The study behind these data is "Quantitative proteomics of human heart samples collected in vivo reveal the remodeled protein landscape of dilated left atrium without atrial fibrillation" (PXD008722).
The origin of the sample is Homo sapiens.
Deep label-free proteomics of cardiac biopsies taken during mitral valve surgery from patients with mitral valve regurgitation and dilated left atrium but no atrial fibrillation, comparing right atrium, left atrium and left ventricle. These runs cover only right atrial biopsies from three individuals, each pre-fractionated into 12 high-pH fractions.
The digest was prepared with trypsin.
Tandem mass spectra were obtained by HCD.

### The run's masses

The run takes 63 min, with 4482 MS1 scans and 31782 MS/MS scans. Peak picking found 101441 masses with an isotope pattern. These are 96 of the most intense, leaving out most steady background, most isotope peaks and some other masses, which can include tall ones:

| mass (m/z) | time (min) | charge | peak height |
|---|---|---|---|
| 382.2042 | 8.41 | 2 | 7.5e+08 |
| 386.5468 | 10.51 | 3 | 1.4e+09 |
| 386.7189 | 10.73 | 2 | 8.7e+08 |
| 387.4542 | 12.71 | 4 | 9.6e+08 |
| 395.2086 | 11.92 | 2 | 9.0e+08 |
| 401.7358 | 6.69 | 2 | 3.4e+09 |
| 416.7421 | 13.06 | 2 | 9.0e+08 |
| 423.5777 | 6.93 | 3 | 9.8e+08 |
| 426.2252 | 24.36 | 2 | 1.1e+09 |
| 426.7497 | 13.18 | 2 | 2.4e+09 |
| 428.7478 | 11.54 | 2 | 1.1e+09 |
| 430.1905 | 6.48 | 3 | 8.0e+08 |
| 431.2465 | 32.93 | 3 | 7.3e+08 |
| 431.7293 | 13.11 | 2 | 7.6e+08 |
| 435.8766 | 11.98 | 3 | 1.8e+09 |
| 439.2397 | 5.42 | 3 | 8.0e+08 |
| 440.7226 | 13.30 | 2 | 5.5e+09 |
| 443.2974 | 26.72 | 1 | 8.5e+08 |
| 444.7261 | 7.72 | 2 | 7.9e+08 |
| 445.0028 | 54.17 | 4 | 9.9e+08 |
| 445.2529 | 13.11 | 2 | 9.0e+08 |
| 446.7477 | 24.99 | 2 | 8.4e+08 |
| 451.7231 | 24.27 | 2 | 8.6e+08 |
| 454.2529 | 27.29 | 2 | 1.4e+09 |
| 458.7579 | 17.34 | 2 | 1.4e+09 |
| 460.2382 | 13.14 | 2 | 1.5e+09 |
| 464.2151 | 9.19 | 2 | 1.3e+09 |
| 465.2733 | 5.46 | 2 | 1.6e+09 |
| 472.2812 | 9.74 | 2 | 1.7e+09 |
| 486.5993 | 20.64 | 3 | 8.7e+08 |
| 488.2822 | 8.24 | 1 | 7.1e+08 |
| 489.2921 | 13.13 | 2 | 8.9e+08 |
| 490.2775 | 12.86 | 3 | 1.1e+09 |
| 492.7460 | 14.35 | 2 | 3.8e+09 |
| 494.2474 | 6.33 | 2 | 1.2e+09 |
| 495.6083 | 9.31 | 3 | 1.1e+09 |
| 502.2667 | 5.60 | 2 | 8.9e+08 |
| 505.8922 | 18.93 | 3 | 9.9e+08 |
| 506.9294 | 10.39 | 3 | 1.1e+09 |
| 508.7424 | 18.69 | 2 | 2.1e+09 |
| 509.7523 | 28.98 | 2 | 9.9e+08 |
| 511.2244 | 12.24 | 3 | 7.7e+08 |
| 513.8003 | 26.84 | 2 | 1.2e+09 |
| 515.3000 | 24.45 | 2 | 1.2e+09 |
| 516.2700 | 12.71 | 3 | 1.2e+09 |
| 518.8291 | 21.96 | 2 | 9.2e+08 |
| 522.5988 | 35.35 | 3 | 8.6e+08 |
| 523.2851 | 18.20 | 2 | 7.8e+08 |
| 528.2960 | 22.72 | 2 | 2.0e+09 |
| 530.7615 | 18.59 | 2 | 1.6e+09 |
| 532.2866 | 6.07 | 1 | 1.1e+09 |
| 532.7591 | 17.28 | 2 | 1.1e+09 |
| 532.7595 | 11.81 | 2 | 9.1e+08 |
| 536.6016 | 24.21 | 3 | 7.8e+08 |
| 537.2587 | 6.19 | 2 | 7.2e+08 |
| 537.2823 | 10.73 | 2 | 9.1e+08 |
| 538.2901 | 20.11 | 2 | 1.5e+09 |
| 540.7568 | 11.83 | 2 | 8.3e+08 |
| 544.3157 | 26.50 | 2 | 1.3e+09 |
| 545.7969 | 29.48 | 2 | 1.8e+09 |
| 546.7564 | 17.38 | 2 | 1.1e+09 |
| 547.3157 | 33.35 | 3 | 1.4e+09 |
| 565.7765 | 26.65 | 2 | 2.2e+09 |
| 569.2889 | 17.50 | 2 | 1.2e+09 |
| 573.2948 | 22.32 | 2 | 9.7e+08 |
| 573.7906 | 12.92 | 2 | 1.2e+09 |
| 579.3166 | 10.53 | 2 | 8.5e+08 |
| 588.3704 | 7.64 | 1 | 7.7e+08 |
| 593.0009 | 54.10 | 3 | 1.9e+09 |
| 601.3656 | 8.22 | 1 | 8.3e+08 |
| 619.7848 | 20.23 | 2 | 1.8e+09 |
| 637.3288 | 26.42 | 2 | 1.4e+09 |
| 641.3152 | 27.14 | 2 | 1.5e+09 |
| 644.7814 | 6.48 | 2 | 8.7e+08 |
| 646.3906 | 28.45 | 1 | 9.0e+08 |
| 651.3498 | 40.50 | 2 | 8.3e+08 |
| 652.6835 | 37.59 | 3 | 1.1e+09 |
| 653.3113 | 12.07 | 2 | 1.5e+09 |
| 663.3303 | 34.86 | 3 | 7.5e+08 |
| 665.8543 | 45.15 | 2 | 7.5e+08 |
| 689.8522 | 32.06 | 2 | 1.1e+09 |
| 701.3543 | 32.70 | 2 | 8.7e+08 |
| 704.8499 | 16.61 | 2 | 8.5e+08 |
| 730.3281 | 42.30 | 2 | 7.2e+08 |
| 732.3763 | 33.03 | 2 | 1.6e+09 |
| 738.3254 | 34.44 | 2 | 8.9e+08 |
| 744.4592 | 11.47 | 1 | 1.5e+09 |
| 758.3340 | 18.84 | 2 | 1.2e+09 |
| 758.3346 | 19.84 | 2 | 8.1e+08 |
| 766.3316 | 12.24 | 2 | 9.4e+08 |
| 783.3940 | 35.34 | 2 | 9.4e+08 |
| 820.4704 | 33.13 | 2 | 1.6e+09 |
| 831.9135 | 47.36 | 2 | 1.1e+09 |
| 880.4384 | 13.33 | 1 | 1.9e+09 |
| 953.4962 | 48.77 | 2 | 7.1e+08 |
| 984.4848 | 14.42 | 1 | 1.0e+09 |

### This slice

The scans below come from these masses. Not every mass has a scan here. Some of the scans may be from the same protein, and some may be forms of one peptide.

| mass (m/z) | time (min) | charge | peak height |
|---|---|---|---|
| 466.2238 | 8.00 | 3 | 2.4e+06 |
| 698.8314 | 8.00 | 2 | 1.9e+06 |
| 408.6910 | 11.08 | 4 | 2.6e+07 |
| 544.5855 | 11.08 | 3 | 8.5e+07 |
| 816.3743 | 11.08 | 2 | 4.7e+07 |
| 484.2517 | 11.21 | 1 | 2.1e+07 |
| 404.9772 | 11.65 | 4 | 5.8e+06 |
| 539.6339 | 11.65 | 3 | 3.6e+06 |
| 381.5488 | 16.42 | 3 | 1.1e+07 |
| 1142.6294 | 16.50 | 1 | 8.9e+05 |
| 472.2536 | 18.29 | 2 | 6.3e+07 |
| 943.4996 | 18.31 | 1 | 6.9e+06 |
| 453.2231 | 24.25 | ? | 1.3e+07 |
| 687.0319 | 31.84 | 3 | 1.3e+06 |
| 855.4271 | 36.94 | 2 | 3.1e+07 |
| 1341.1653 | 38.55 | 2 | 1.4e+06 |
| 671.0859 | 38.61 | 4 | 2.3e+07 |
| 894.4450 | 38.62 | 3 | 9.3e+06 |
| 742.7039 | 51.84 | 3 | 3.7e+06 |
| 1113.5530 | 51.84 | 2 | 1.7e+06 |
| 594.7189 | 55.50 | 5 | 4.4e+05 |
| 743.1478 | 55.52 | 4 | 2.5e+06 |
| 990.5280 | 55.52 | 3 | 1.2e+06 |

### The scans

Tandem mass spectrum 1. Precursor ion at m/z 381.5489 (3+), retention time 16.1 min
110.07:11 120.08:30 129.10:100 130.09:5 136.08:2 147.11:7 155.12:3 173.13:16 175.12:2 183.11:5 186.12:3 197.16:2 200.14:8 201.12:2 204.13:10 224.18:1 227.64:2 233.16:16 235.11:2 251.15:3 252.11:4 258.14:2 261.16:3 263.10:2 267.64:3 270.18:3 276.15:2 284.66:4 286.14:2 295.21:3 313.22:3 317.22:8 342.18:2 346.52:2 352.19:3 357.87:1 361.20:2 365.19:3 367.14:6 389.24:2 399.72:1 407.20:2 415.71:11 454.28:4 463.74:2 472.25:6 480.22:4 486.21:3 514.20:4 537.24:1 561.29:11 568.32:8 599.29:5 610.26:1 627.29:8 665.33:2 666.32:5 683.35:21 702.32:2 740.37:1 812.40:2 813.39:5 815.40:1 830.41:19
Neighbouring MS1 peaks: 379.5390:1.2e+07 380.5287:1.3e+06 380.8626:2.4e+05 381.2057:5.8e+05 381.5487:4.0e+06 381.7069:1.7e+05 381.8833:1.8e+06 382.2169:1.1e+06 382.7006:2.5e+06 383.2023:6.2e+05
Possible sequences: {"AKLFDNHLGK": 0.99}
Ions assigned:
110.07  imm H
120.08  imm F
129.10  y1-H2O+
130.09  y1-NH3+
147.11  y1+
183.11  b2-NH3+
186.12  y2-H2O+
200.14  b2+
204.13  y2+
227.64  y4++
233.16  int(LF-CO)
235.11  int(FD-CO)
251.15  int(HL)
252.11  int(NH)
261.16  int(LF)
263.10  int(FD)
276.15  y5-NH3++
284.66  y5++
295.21  b3-H2O+
313.22  b3+
317.22  y3+
342.18  y6++
357.87  y9+++
365.19  int(NHL)
367.14  int(DNH)
407.20  y7-NH3++
415.71  y7++
454.28  y4+
463.74  y8-NH3++
472.25  y8++
480.22  int(DNHL)
514.20  int(FDNH)
568.32  y5+
665.33  y6-H2O+
666.32  y6-NH3+
683.35  y6+
812.40  y7-H2O+
813.39  y7-NH3+
830.41  y7+

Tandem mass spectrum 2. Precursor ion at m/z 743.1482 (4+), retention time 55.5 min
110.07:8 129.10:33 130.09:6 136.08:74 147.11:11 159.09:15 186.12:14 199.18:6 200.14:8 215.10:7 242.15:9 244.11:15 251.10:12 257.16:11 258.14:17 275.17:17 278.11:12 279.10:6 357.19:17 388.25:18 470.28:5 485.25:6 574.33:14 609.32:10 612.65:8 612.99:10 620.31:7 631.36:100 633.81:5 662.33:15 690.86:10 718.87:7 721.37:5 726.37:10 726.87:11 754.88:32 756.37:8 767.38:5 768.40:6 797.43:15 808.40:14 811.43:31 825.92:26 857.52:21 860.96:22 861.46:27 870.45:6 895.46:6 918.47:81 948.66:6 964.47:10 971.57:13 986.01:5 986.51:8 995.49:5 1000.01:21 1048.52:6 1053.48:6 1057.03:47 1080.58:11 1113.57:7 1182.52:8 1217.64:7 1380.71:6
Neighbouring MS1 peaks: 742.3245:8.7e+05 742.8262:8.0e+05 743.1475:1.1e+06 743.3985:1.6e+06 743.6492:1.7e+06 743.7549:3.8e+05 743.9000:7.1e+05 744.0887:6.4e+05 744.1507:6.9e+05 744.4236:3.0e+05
Possible sequences: {"GKPEAHFSLIHYAGIVDYNIIGWLQK": 0.99}
Ions assigned:
110.07  imm H
129.10  y1-H2O+
130.09  y1-NH3+
136.08  imm Y
147.11  y1+
159.09  imm W
186.12  b2+
215.10  int(VD)
242.15  int(LQ)
244.11  int(GW)
251.10  int(DY-CO)
257.16  y2-H2O+
258.14  y2-NH3+
275.17  y2+
278.11  int(YN)
279.10  int(DY)
357.19  int(IGW)
388.25  y3+
470.28  int(IIGW)
485.25  int(HFSL)
574.33  y4+
609.32  b11++
612.65  b17+++
612.99  b17+++ isotope
620.31  b6+
631.36  y5+
690.86  b12++
726.37  b13++
726.87  b13++ isotope
754.88  b14++
767.38  b7+
811.43  b15++
857.52  y7+
860.96  b16++
861.46  b16++ isotope
918.47  b17++
971.57  y8+
1000.01  b18++
1048.52  b19-NH3++
1057.03  b19++
1080.58  b10+
1113.57  b20++
1217.64  b11+
1380.71  b12+

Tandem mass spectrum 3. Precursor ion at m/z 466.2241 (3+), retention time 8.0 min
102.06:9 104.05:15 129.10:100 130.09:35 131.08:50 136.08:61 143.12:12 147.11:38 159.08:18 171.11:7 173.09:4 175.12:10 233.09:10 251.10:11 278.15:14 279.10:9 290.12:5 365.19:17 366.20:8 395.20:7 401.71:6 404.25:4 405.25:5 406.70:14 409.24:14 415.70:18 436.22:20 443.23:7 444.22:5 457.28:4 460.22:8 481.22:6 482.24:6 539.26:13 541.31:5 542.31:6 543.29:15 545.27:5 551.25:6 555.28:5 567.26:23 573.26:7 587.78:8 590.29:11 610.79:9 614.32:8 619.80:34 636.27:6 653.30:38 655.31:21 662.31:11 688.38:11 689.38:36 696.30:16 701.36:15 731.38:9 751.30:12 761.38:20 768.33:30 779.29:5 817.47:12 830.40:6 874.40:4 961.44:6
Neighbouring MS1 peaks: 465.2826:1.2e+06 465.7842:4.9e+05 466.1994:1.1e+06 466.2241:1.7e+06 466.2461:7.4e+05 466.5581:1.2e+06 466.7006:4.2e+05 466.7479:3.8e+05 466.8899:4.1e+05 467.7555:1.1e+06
Possible sequences: {"SAEREKEMASMK": 0.99}
Ions assigned:
102.06  imm E
104.05  imm M
129.10  y1-H2O+
130.09  y1-NH3+
131.08  a2+
147.11  y1+
159.08  b2+
278.15  y2+
290.12  int(MAS)
365.19  y3+
406.70  b7-H2O++
415.70  b7++
436.22  y4+
444.22  b4+
460.22  parent-H2O+++
481.22  b8++
543.29  int(EREK)
545.27  a5+
551.25  b10-H2O++
555.28  y9++
567.26  y5+
573.26  b5+
610.79  y10-H2O++
619.80  y10++
655.31  y11++
696.30  y6+
701.36  b6+
830.40  b7+
961.44  b8+

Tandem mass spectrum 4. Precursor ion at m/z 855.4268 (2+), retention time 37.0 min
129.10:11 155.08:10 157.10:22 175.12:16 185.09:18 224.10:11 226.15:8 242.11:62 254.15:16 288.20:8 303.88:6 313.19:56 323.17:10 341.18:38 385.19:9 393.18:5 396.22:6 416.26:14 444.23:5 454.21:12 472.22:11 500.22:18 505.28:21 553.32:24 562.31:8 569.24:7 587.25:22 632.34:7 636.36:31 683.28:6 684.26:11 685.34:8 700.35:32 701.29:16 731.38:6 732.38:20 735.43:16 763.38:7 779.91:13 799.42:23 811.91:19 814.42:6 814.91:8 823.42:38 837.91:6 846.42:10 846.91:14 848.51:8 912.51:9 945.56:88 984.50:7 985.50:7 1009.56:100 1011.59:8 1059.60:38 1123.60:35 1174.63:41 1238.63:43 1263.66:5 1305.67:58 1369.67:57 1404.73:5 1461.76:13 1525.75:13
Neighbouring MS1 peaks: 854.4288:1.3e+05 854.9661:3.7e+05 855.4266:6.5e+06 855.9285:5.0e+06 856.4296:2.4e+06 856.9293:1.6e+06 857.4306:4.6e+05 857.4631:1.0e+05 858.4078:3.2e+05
Possible sequences: {"SPGVMDNPLVM[Oxidation]HQLR": 0.99}
Ions assigned:
155.08  int(PG)
157.10  a2+
175.12  y1+
185.09  b2+
224.10  b3-H2O+
242.11  b3+
254.15  int(PGV)
288.20  y2+
313.19  a4+
323.17  b4-H2O+
341.18  b4+
385.19  int(PGVM)
416.26  y3+
444.23  a5+
454.21  b5-H2O+
472.22  b5+
500.22  int(PGVMD)
505.28  y8++
553.32  y4+
562.31  y9++
569.24  b6-H2O+
587.25  b6+
636.36  y5-CH4SO+
683.28  b7-H2O+
684.26  b7-NH3+
685.34  y11++
700.35  y5+
701.29  b7+
731.38  y13-CH4SO++
735.43  y6-CH4SO+
763.38  y13++
779.91  y14-CH4SO++
799.42  y6+
811.91  y14++
823.42  parent-CH4SO++
846.42  parent-H2O++
846.91  parent-NH3++
848.51  y7-CH4SO+
912.51  y7+
945.56  y8-CH4SO+
1009.56  y8+
1059.60  y9-CH4SO+
1123.60  y9+
1174.63  y10-CH4SO+
1238.63  y10+
1305.67  y11-CH4SO+
1369.67  y11+
1404.73  y12-CH4SO+
1461.76  y13-CH4SO+
1525.75  y13+

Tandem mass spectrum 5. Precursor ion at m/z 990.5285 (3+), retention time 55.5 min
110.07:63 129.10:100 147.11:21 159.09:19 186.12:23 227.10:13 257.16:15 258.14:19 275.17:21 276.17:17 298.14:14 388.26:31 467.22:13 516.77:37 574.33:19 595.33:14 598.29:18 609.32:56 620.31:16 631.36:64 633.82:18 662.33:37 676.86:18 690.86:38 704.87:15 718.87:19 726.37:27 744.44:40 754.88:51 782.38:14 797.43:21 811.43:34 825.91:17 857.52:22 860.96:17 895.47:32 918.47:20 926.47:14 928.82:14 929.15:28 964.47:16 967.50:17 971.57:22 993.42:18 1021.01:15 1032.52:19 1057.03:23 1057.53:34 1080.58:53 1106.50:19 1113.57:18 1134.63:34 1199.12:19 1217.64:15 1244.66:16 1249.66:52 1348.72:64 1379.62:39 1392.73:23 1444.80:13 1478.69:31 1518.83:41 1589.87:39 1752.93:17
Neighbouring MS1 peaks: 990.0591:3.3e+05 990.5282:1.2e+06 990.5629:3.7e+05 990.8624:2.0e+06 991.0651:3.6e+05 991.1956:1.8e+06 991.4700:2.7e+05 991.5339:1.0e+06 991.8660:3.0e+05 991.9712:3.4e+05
Same neutral mass as scan 2, at another charge and at about the same time. The peaks in common include that scan's b20++, y1+, y2+, y3+, y4+, y5+, y7+ and y8+.
Possible sequences: {"GKPEAHFSLIHYAGIVDYNIIGWLQK": 0.99}
Ions assigned:
110.07  imm H
129.10  y1-H2O+
147.11  y1+
159.09  imm W
186.12  b2+
227.10  int(PE)
257.16  y2-H2O+
258.14  y2-NH3+
275.17  y2+
298.14  int(PEA)
388.26  y3+
574.33  y4+
609.32  b11++
620.31  b6+
631.36  y5+
690.86  b12++
726.37  b13++
744.44  y6+
754.88  b14++
811.43  b15++
857.52  y7+
860.96  b16++
918.47  b17++
928.82  y24+++
929.15  y24+++ isotope
967.50  b9+
971.57  y8+
1057.03  b19++
1057.53  b19++ isotope
1080.58  b10+
1113.57  b20++
1134.63  y9+
1217.64  b11+
1249.66  y10+
1348.72  y11+
1392.73  y24++
1518.83  y13+
1589.87  y14+
1752.93  y15+

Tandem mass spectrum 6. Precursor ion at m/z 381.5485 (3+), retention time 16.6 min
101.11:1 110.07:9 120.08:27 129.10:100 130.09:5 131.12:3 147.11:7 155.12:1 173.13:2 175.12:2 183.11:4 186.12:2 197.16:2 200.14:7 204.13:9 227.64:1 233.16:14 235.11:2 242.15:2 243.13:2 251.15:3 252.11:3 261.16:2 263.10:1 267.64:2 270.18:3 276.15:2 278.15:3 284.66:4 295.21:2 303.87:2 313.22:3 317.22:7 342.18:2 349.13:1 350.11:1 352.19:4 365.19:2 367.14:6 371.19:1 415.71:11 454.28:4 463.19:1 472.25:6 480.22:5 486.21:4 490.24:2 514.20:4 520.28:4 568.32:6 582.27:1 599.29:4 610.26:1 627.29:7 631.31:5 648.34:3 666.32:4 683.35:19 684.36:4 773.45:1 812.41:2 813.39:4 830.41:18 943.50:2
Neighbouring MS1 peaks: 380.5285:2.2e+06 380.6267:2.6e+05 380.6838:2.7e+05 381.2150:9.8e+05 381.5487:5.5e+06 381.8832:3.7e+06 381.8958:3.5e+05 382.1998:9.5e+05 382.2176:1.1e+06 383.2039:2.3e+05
Same precursor as scan 1. The peaks in common include scan 1's y4++, y5+, y5++, y6+, y6++, y7+, y7++ and y8++.
Possible sequences: {"AKLFDNHLGK": 0.99}
Ions assigned:
101.11  imm K
110.07  imm H
120.08  imm F
129.10  y1-H2O+
130.09  y1-NH3+
147.11  y1+
183.11  b2-NH3+
186.12  y2-H2O+
200.14  b2+
204.13  y2+
227.64  y4++
233.16  int(LF-CO)
235.11  int(FD-CO)
251.15  int(HL)
252.11  int(NH)
261.16  int(LF)
263.10  int(FD)
276.15  y5-NH3++
284.66  y5++
295.21  b3-H2O+
313.22  b3+
317.22  y3+
342.18  y6++
365.19  int(NHL)
367.14  int(DNH)
415.71  y7++
454.28  y4+
472.25  y8++
480.22  int(DNHL)
514.20  int(FDNH)
568.32  y5+
666.32  y6-NH3+
683.35  y6+
812.41  y7-H2O+
813.39  y7-NH3+
830.41  y7+
943.50  y8+

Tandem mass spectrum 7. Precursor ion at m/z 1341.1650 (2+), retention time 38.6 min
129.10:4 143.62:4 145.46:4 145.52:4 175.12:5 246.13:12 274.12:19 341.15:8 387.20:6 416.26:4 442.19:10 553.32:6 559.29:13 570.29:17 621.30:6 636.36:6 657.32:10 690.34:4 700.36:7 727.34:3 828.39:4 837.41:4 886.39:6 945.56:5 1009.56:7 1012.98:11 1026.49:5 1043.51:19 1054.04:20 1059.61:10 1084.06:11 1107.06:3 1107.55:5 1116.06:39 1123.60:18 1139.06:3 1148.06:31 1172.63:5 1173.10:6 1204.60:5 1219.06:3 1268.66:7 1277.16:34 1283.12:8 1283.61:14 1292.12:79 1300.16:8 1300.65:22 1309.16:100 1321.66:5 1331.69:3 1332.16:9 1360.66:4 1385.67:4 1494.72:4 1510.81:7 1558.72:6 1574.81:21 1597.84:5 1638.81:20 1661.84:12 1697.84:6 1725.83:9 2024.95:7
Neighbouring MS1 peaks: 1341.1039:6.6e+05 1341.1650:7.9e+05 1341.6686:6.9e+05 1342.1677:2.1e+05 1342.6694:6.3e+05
Relative to scan 4, the neutral mass is about 971.48 Da heavier. Shared peaks include scan 4's y1+, y3+, y4+, y5+, y8+ and y9+. Shifted by that mass: that scan's b6+ to 1558.72 (b14+ here).
Possible sequences: {"C[Carbamidomethyl]IIPNETKSPGVM[Oxidation]DNPLVM[Oxidation]HQLR": 0.99}
Ions assigned:
175.12  y1+
246.13  a2+
274.12  b2+
341.15  int(PNE)
387.20  b3+
416.26  y3+
442.19  int(PNET)
553.32  y4+
570.29  int(PNETK)
636.36  y5-CH4SO+
657.32  int(PNETKS)
700.36  y5+
727.34  b6+
828.39  b7+
945.56  y8-CH4SO+
1009.56  y8+
1026.49  b9-NH3+
1043.51  b9+
1059.61  y9-CH4SO+
1116.06  y20-CH4SO++
1123.60  y9+
1139.06  y20-H2O++
1148.06  y20++
1204.60  y21++
1309.16  parent-CH4SO++
1321.66  y11-CH4SO+
1332.16  parent-H2O++
1385.67  y11+
1494.72  b14-CH4SO+
1558.72  b14+
1574.81  y14-CH4SO+
1638.81  y14+
1661.84  y15-CH4SO+
1725.83  y15+

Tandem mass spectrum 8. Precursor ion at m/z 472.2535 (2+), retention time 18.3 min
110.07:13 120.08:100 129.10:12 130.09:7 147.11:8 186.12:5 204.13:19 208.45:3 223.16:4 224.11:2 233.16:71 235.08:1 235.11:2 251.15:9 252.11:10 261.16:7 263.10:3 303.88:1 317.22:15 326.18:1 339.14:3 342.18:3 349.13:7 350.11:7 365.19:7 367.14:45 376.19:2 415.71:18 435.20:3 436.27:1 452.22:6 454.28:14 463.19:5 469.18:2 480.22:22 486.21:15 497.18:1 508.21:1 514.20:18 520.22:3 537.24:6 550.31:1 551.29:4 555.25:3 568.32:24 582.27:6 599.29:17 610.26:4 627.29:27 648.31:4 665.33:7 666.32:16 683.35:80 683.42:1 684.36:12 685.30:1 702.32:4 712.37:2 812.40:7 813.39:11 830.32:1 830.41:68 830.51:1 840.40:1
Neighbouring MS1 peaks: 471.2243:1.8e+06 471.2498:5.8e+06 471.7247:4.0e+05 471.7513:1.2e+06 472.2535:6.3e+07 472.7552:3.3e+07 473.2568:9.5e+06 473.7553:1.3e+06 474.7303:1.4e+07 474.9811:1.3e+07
Relative to scan 6, this peptide measures about 199.13 Da lighter. Recurring here: scan 6's y2+, y3+, y4+, y5+, y6+, y6++, y7+ and y7++.
Possible sequences: {"LFDNHLGK": 0.99}
Ions assigned:
110.07  imm H
120.08  imm F
129.10  y1-H2O+
130.09  y1-NH3+
147.11  y1+
186.12  y2-H2O+
204.13  y2+
223.16  int(HL-CO)
224.11  int(NH-CO)
233.16  a2+
235.11  int(FD-CO)
251.15  int(HL)
252.11  int(NH)
261.16  b2+
263.10  int(FD)
317.22  y3+
342.18  y6++
365.19  int(NHL)
367.14  int(DNH)
376.19  b3+
415.71  y7++
436.27  y4-H2O+
454.28  y4+
480.22  int(DNHL)
514.20  int(FDNH)
551.29  y5-NH3+
568.32  y5+
599.29  a5+
610.26  b5-NH3+
627.29  b5+
665.33  y6-H2O+
666.32  y6-NH3+
683.35  y6+
812.40  y7-H2O+
813.39  y7-NH3+
830.41  y7+

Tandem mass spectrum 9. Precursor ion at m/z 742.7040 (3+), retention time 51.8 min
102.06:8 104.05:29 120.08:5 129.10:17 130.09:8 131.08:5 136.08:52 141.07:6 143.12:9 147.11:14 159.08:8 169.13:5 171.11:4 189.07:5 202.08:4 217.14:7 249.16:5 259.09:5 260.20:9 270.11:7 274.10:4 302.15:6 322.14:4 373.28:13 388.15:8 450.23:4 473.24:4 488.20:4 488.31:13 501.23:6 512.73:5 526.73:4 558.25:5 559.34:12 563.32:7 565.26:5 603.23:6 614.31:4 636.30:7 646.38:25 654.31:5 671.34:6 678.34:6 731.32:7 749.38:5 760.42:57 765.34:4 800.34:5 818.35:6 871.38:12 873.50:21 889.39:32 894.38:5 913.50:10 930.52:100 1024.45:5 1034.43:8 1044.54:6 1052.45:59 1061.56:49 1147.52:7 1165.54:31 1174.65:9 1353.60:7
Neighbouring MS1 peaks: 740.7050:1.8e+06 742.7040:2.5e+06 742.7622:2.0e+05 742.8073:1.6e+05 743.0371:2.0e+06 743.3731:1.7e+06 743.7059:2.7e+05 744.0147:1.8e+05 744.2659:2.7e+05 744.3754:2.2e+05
Possible sequences: {"GTEEADKSAYLMGLNSADLLK": 0.99}
Ions assigned:
102.06  imm E
104.05  imm M
129.10  y1-H2O+
130.09  y1-NH3+
131.08  a2+
136.08  imm Y
141.07  b2-H2O+
143.12  int(GL-CO)
147.11  y1+
159.08  b2+
171.11  int(GL)
189.07  int(MG)
202.08  int(NS)
259.09  int(EE)
260.20  y2+
270.11  b3-H2O+
274.10  int(SAD)
302.15  int(LMG)
322.14  int(SAY)
373.28  y3+
388.15  int(NSAD)
450.23  int(KSAY)
488.20  b5+
488.31  y4+
526.73  b10++
559.34  y5+
603.23  b6+
646.38  y6+
731.32  b7+
760.42  y7+
800.34  b8-H2O+
818.35  b8+
871.38  b9-H2O+
873.50  y8+
889.39  b9+
913.50  y9-NH3+
930.52  y9+
1024.45  a10+
1034.43  b10-H2O+
1044.54  y10-NH3+
1052.45  b10+
1061.56  y10+
1147.52  b11-H2O+
1165.54  b11+
1174.65  y11+
1353.60  b13+

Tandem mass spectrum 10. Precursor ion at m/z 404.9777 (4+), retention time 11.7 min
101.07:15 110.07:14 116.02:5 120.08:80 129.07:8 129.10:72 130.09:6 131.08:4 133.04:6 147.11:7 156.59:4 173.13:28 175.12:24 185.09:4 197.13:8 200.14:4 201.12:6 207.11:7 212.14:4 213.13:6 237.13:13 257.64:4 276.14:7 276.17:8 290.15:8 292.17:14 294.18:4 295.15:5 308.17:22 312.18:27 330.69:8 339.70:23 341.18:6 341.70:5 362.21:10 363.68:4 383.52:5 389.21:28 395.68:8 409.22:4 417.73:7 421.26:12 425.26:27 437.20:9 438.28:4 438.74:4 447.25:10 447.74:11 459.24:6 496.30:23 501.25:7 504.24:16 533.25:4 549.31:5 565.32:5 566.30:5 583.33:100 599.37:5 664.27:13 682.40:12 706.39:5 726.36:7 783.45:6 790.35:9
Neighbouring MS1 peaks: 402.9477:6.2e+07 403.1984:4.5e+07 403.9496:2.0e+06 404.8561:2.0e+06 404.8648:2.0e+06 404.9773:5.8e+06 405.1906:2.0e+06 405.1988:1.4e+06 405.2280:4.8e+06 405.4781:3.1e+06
Possible sequences: {"AKKGSSFQTVSALHR": 0.98}
Ions assigned:
101.07  imm Q
110.07  imm H
120.08  imm F
156.59  y2++
173.13  int(TV-CO)
175.12  y1+
200.14  b2+
201.12  int(TV)
213.13  y3++
292.17  y5++
295.15  y2-NH3+
312.18  y2+
341.70  y6++
409.22  b8-NH3++
417.73  b8++
425.26  y3+
447.25  y8-H2O++
447.74  y8-NH3++
459.24  b9-H2O++
496.30  y4+
565.32  y5-H2O+
566.30  y5-NH3+
583.33  y5+
682.40  y6+
706.39  b7+
783.45  y7+

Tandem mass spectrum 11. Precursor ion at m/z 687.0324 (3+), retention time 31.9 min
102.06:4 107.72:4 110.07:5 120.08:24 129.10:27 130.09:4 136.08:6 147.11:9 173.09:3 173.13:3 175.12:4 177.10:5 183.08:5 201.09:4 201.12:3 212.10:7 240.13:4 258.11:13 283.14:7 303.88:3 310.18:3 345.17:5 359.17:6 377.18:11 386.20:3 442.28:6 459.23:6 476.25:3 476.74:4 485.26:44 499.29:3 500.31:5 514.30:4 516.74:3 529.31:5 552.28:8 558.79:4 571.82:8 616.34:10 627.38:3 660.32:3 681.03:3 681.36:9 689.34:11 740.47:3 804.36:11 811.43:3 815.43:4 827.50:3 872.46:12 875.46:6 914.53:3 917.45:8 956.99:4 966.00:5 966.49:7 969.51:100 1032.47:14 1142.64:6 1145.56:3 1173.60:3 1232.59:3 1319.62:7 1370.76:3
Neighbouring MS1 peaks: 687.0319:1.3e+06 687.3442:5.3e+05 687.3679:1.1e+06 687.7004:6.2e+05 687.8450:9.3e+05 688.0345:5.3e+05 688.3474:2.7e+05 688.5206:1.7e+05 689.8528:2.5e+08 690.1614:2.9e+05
Possible sequences: {"KGAEKLLSSLDIDHNQYK": 0.99}
Ions assigned:
102.06  imm E
110.07  imm H
120.08  b3-H2O++
129.10  y1-H2O+
130.09  y1-NH3+
136.08  imm Y
147.11  y1+
240.13  b3-NH3+
310.18  y2+
345.17  y5++
386.20  b4+
459.23  y7++
514.30  b5+
516.74  y8++
552.28  y4+
571.82  b11++
627.38  b6+
660.32  y11++
681.03  parent-H2O+++
681.36  parent-NH3+++
689.34  y5+
740.47  b7+
804.36  y6+
811.43  b15++
827.50  b8+
875.46  b16++
914.53  b9+
917.45  y7+
956.99  b17++
966.00  y17++
966.49  y17++ isotope
1032.47  y8+
1142.64  b11+
1145.56  y9+
1232.59  y10+
1319.62  y11+
1370.76  b13+
Looks chimeric with: EAGFPGQASSPLGR, 2+, precursor 687.34. Ions: y1+ 175.12, b2+ 201.09, b3+ 258.11, y4+ 442.28, y5+ 529.31, y6+ 616.34, y8+ 815.43, y9+ 872.46, y10+ 969.51, y12+ 1173.60

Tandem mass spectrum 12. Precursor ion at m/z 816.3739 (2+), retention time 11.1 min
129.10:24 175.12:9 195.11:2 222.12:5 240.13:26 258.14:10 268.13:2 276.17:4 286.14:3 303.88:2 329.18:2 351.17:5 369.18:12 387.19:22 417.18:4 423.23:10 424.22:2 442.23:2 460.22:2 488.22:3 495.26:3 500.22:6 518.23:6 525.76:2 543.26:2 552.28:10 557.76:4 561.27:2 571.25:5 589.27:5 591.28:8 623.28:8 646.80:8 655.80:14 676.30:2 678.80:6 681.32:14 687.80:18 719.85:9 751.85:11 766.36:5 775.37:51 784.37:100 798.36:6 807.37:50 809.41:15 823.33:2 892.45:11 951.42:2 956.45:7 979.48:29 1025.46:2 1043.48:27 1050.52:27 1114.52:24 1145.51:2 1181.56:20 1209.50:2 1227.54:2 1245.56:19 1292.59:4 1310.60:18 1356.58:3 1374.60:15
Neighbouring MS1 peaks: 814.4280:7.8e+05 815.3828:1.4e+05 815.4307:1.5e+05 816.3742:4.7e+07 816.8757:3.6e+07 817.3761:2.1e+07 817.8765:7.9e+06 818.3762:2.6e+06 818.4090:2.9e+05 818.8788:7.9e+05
Possible sequences: {"EKEMASM[Oxidation]KEEFTR": 0.99}
Ions assigned:
175.12  y1+
240.13  b2-H2O+
258.14  b2+
276.17  y2+
369.18  b3-H2O+
387.19  b3+
423.23  y3+
460.22  int(KEMA)
500.22  b4-H2O+
518.23  b4+
525.76  y9-CH4SO++
552.28  y4+
557.76  y9++
561.27  a5+
571.25  b5-H2O+
589.27  b5+
591.28  y10-CH4SO++
623.28  y10++
655.80  y11-CH4SO++
676.30  b6+
678.80  b11++
681.32  y5+
687.80  y11++
719.85  y12-CH4SO++
751.85  y12++
784.37  parent-CH4SO++
807.37  parent-H2O++
809.41  y6+
823.33  b7+
892.45  y7-CH4SO+
951.42  b8+
956.45  y7+
979.48  y8-CH4SO+
1025.46  y8-H2O+
1043.48  y8+
1050.52  y9-CH4SO+
1114.52  y9+
1145.51  b10-CH4SO+
1181.56  y10-CH4SO+
1209.50  b10+
1227.54  y10-H2O+
1245.56  y10+
1310.60  y11-CH4SO+
1356.58  b11+
1374.60  y11+

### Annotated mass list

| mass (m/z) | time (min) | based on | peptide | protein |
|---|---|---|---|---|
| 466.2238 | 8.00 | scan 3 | SAEREKEMASMK | MYH7 |
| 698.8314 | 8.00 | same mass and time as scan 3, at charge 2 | SAEREKEMASMK | MYH7 |
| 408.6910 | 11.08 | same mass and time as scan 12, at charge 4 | EKEMASM[Oxidation]KEEFTR | MYH7 |
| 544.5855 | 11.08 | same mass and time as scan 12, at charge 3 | EKEMASM[Oxidation]KEEFTR | MYH7 |
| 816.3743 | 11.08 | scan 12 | EKEMASM[Oxidation]KEEFTR | MYH7 |
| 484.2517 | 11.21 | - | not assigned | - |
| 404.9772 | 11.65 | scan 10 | AKKGSSFQTVSALHR | MYH7 |
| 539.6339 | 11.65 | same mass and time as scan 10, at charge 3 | AKKGSSFQTVSALHR | MYH7 |
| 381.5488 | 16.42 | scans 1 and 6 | AKLFDNHLGK | MYH7 |
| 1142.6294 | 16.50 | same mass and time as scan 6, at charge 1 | AKLFDNHLGK | MYH7 |
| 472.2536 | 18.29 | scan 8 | LFDNHLGK | MYH7 |
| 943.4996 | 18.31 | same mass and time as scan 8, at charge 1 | LFDNHLGK | MYH7 |
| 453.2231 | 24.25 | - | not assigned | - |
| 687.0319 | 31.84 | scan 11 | KGAEKLLSSLDIDHNQYK | MYH7 |
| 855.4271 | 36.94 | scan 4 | SPGVMDNPLVM[Oxidation]HQLR | MYH7 |
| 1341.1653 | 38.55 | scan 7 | C[Carbamidomethyl]IIPNETKSPGVM[Oxidation]DNPLVM[Oxidation]HQLR | MYH7 |
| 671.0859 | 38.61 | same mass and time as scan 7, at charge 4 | C[Carbamidomethyl]IIPNETKSPGVM[Oxidation]DNPLVM[Oxidation]HQLR | MYH7 |
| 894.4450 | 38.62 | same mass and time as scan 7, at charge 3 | C[Carbamidomethyl]IIPNETKSPGVM[Oxidation]DNPLVM[Oxidation]HQLR | MYH7 |
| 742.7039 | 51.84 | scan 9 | GTEEADKSAYLMGLNSADLLK | MYH7 |
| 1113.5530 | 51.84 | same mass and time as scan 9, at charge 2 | GTEEADKSAYLMGLNSADLLK | MYH7 |
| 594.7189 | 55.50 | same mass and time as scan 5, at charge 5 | GKPEAHFSLIHYAGIVDYNIIGWLQK | MYH7 |
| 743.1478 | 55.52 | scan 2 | GKPEAHFSLIHYAGIVDYNIIGWLQK | MYH7 |
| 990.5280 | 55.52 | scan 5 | GKPEAHFSLIHYAGIVDYNIIGWLQK | MYH7 |

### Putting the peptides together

- Scans 1, 2, 3, 4, 5, 6, 7, 8, 9, 10, 11 and 12: 10 peptides of Myosin-7 (MYH7, P12883). These scans cover residues 377-397, 550-559, 571-596, 638-652, 672-694, 740-757 and 842-858 of its 1935 residues.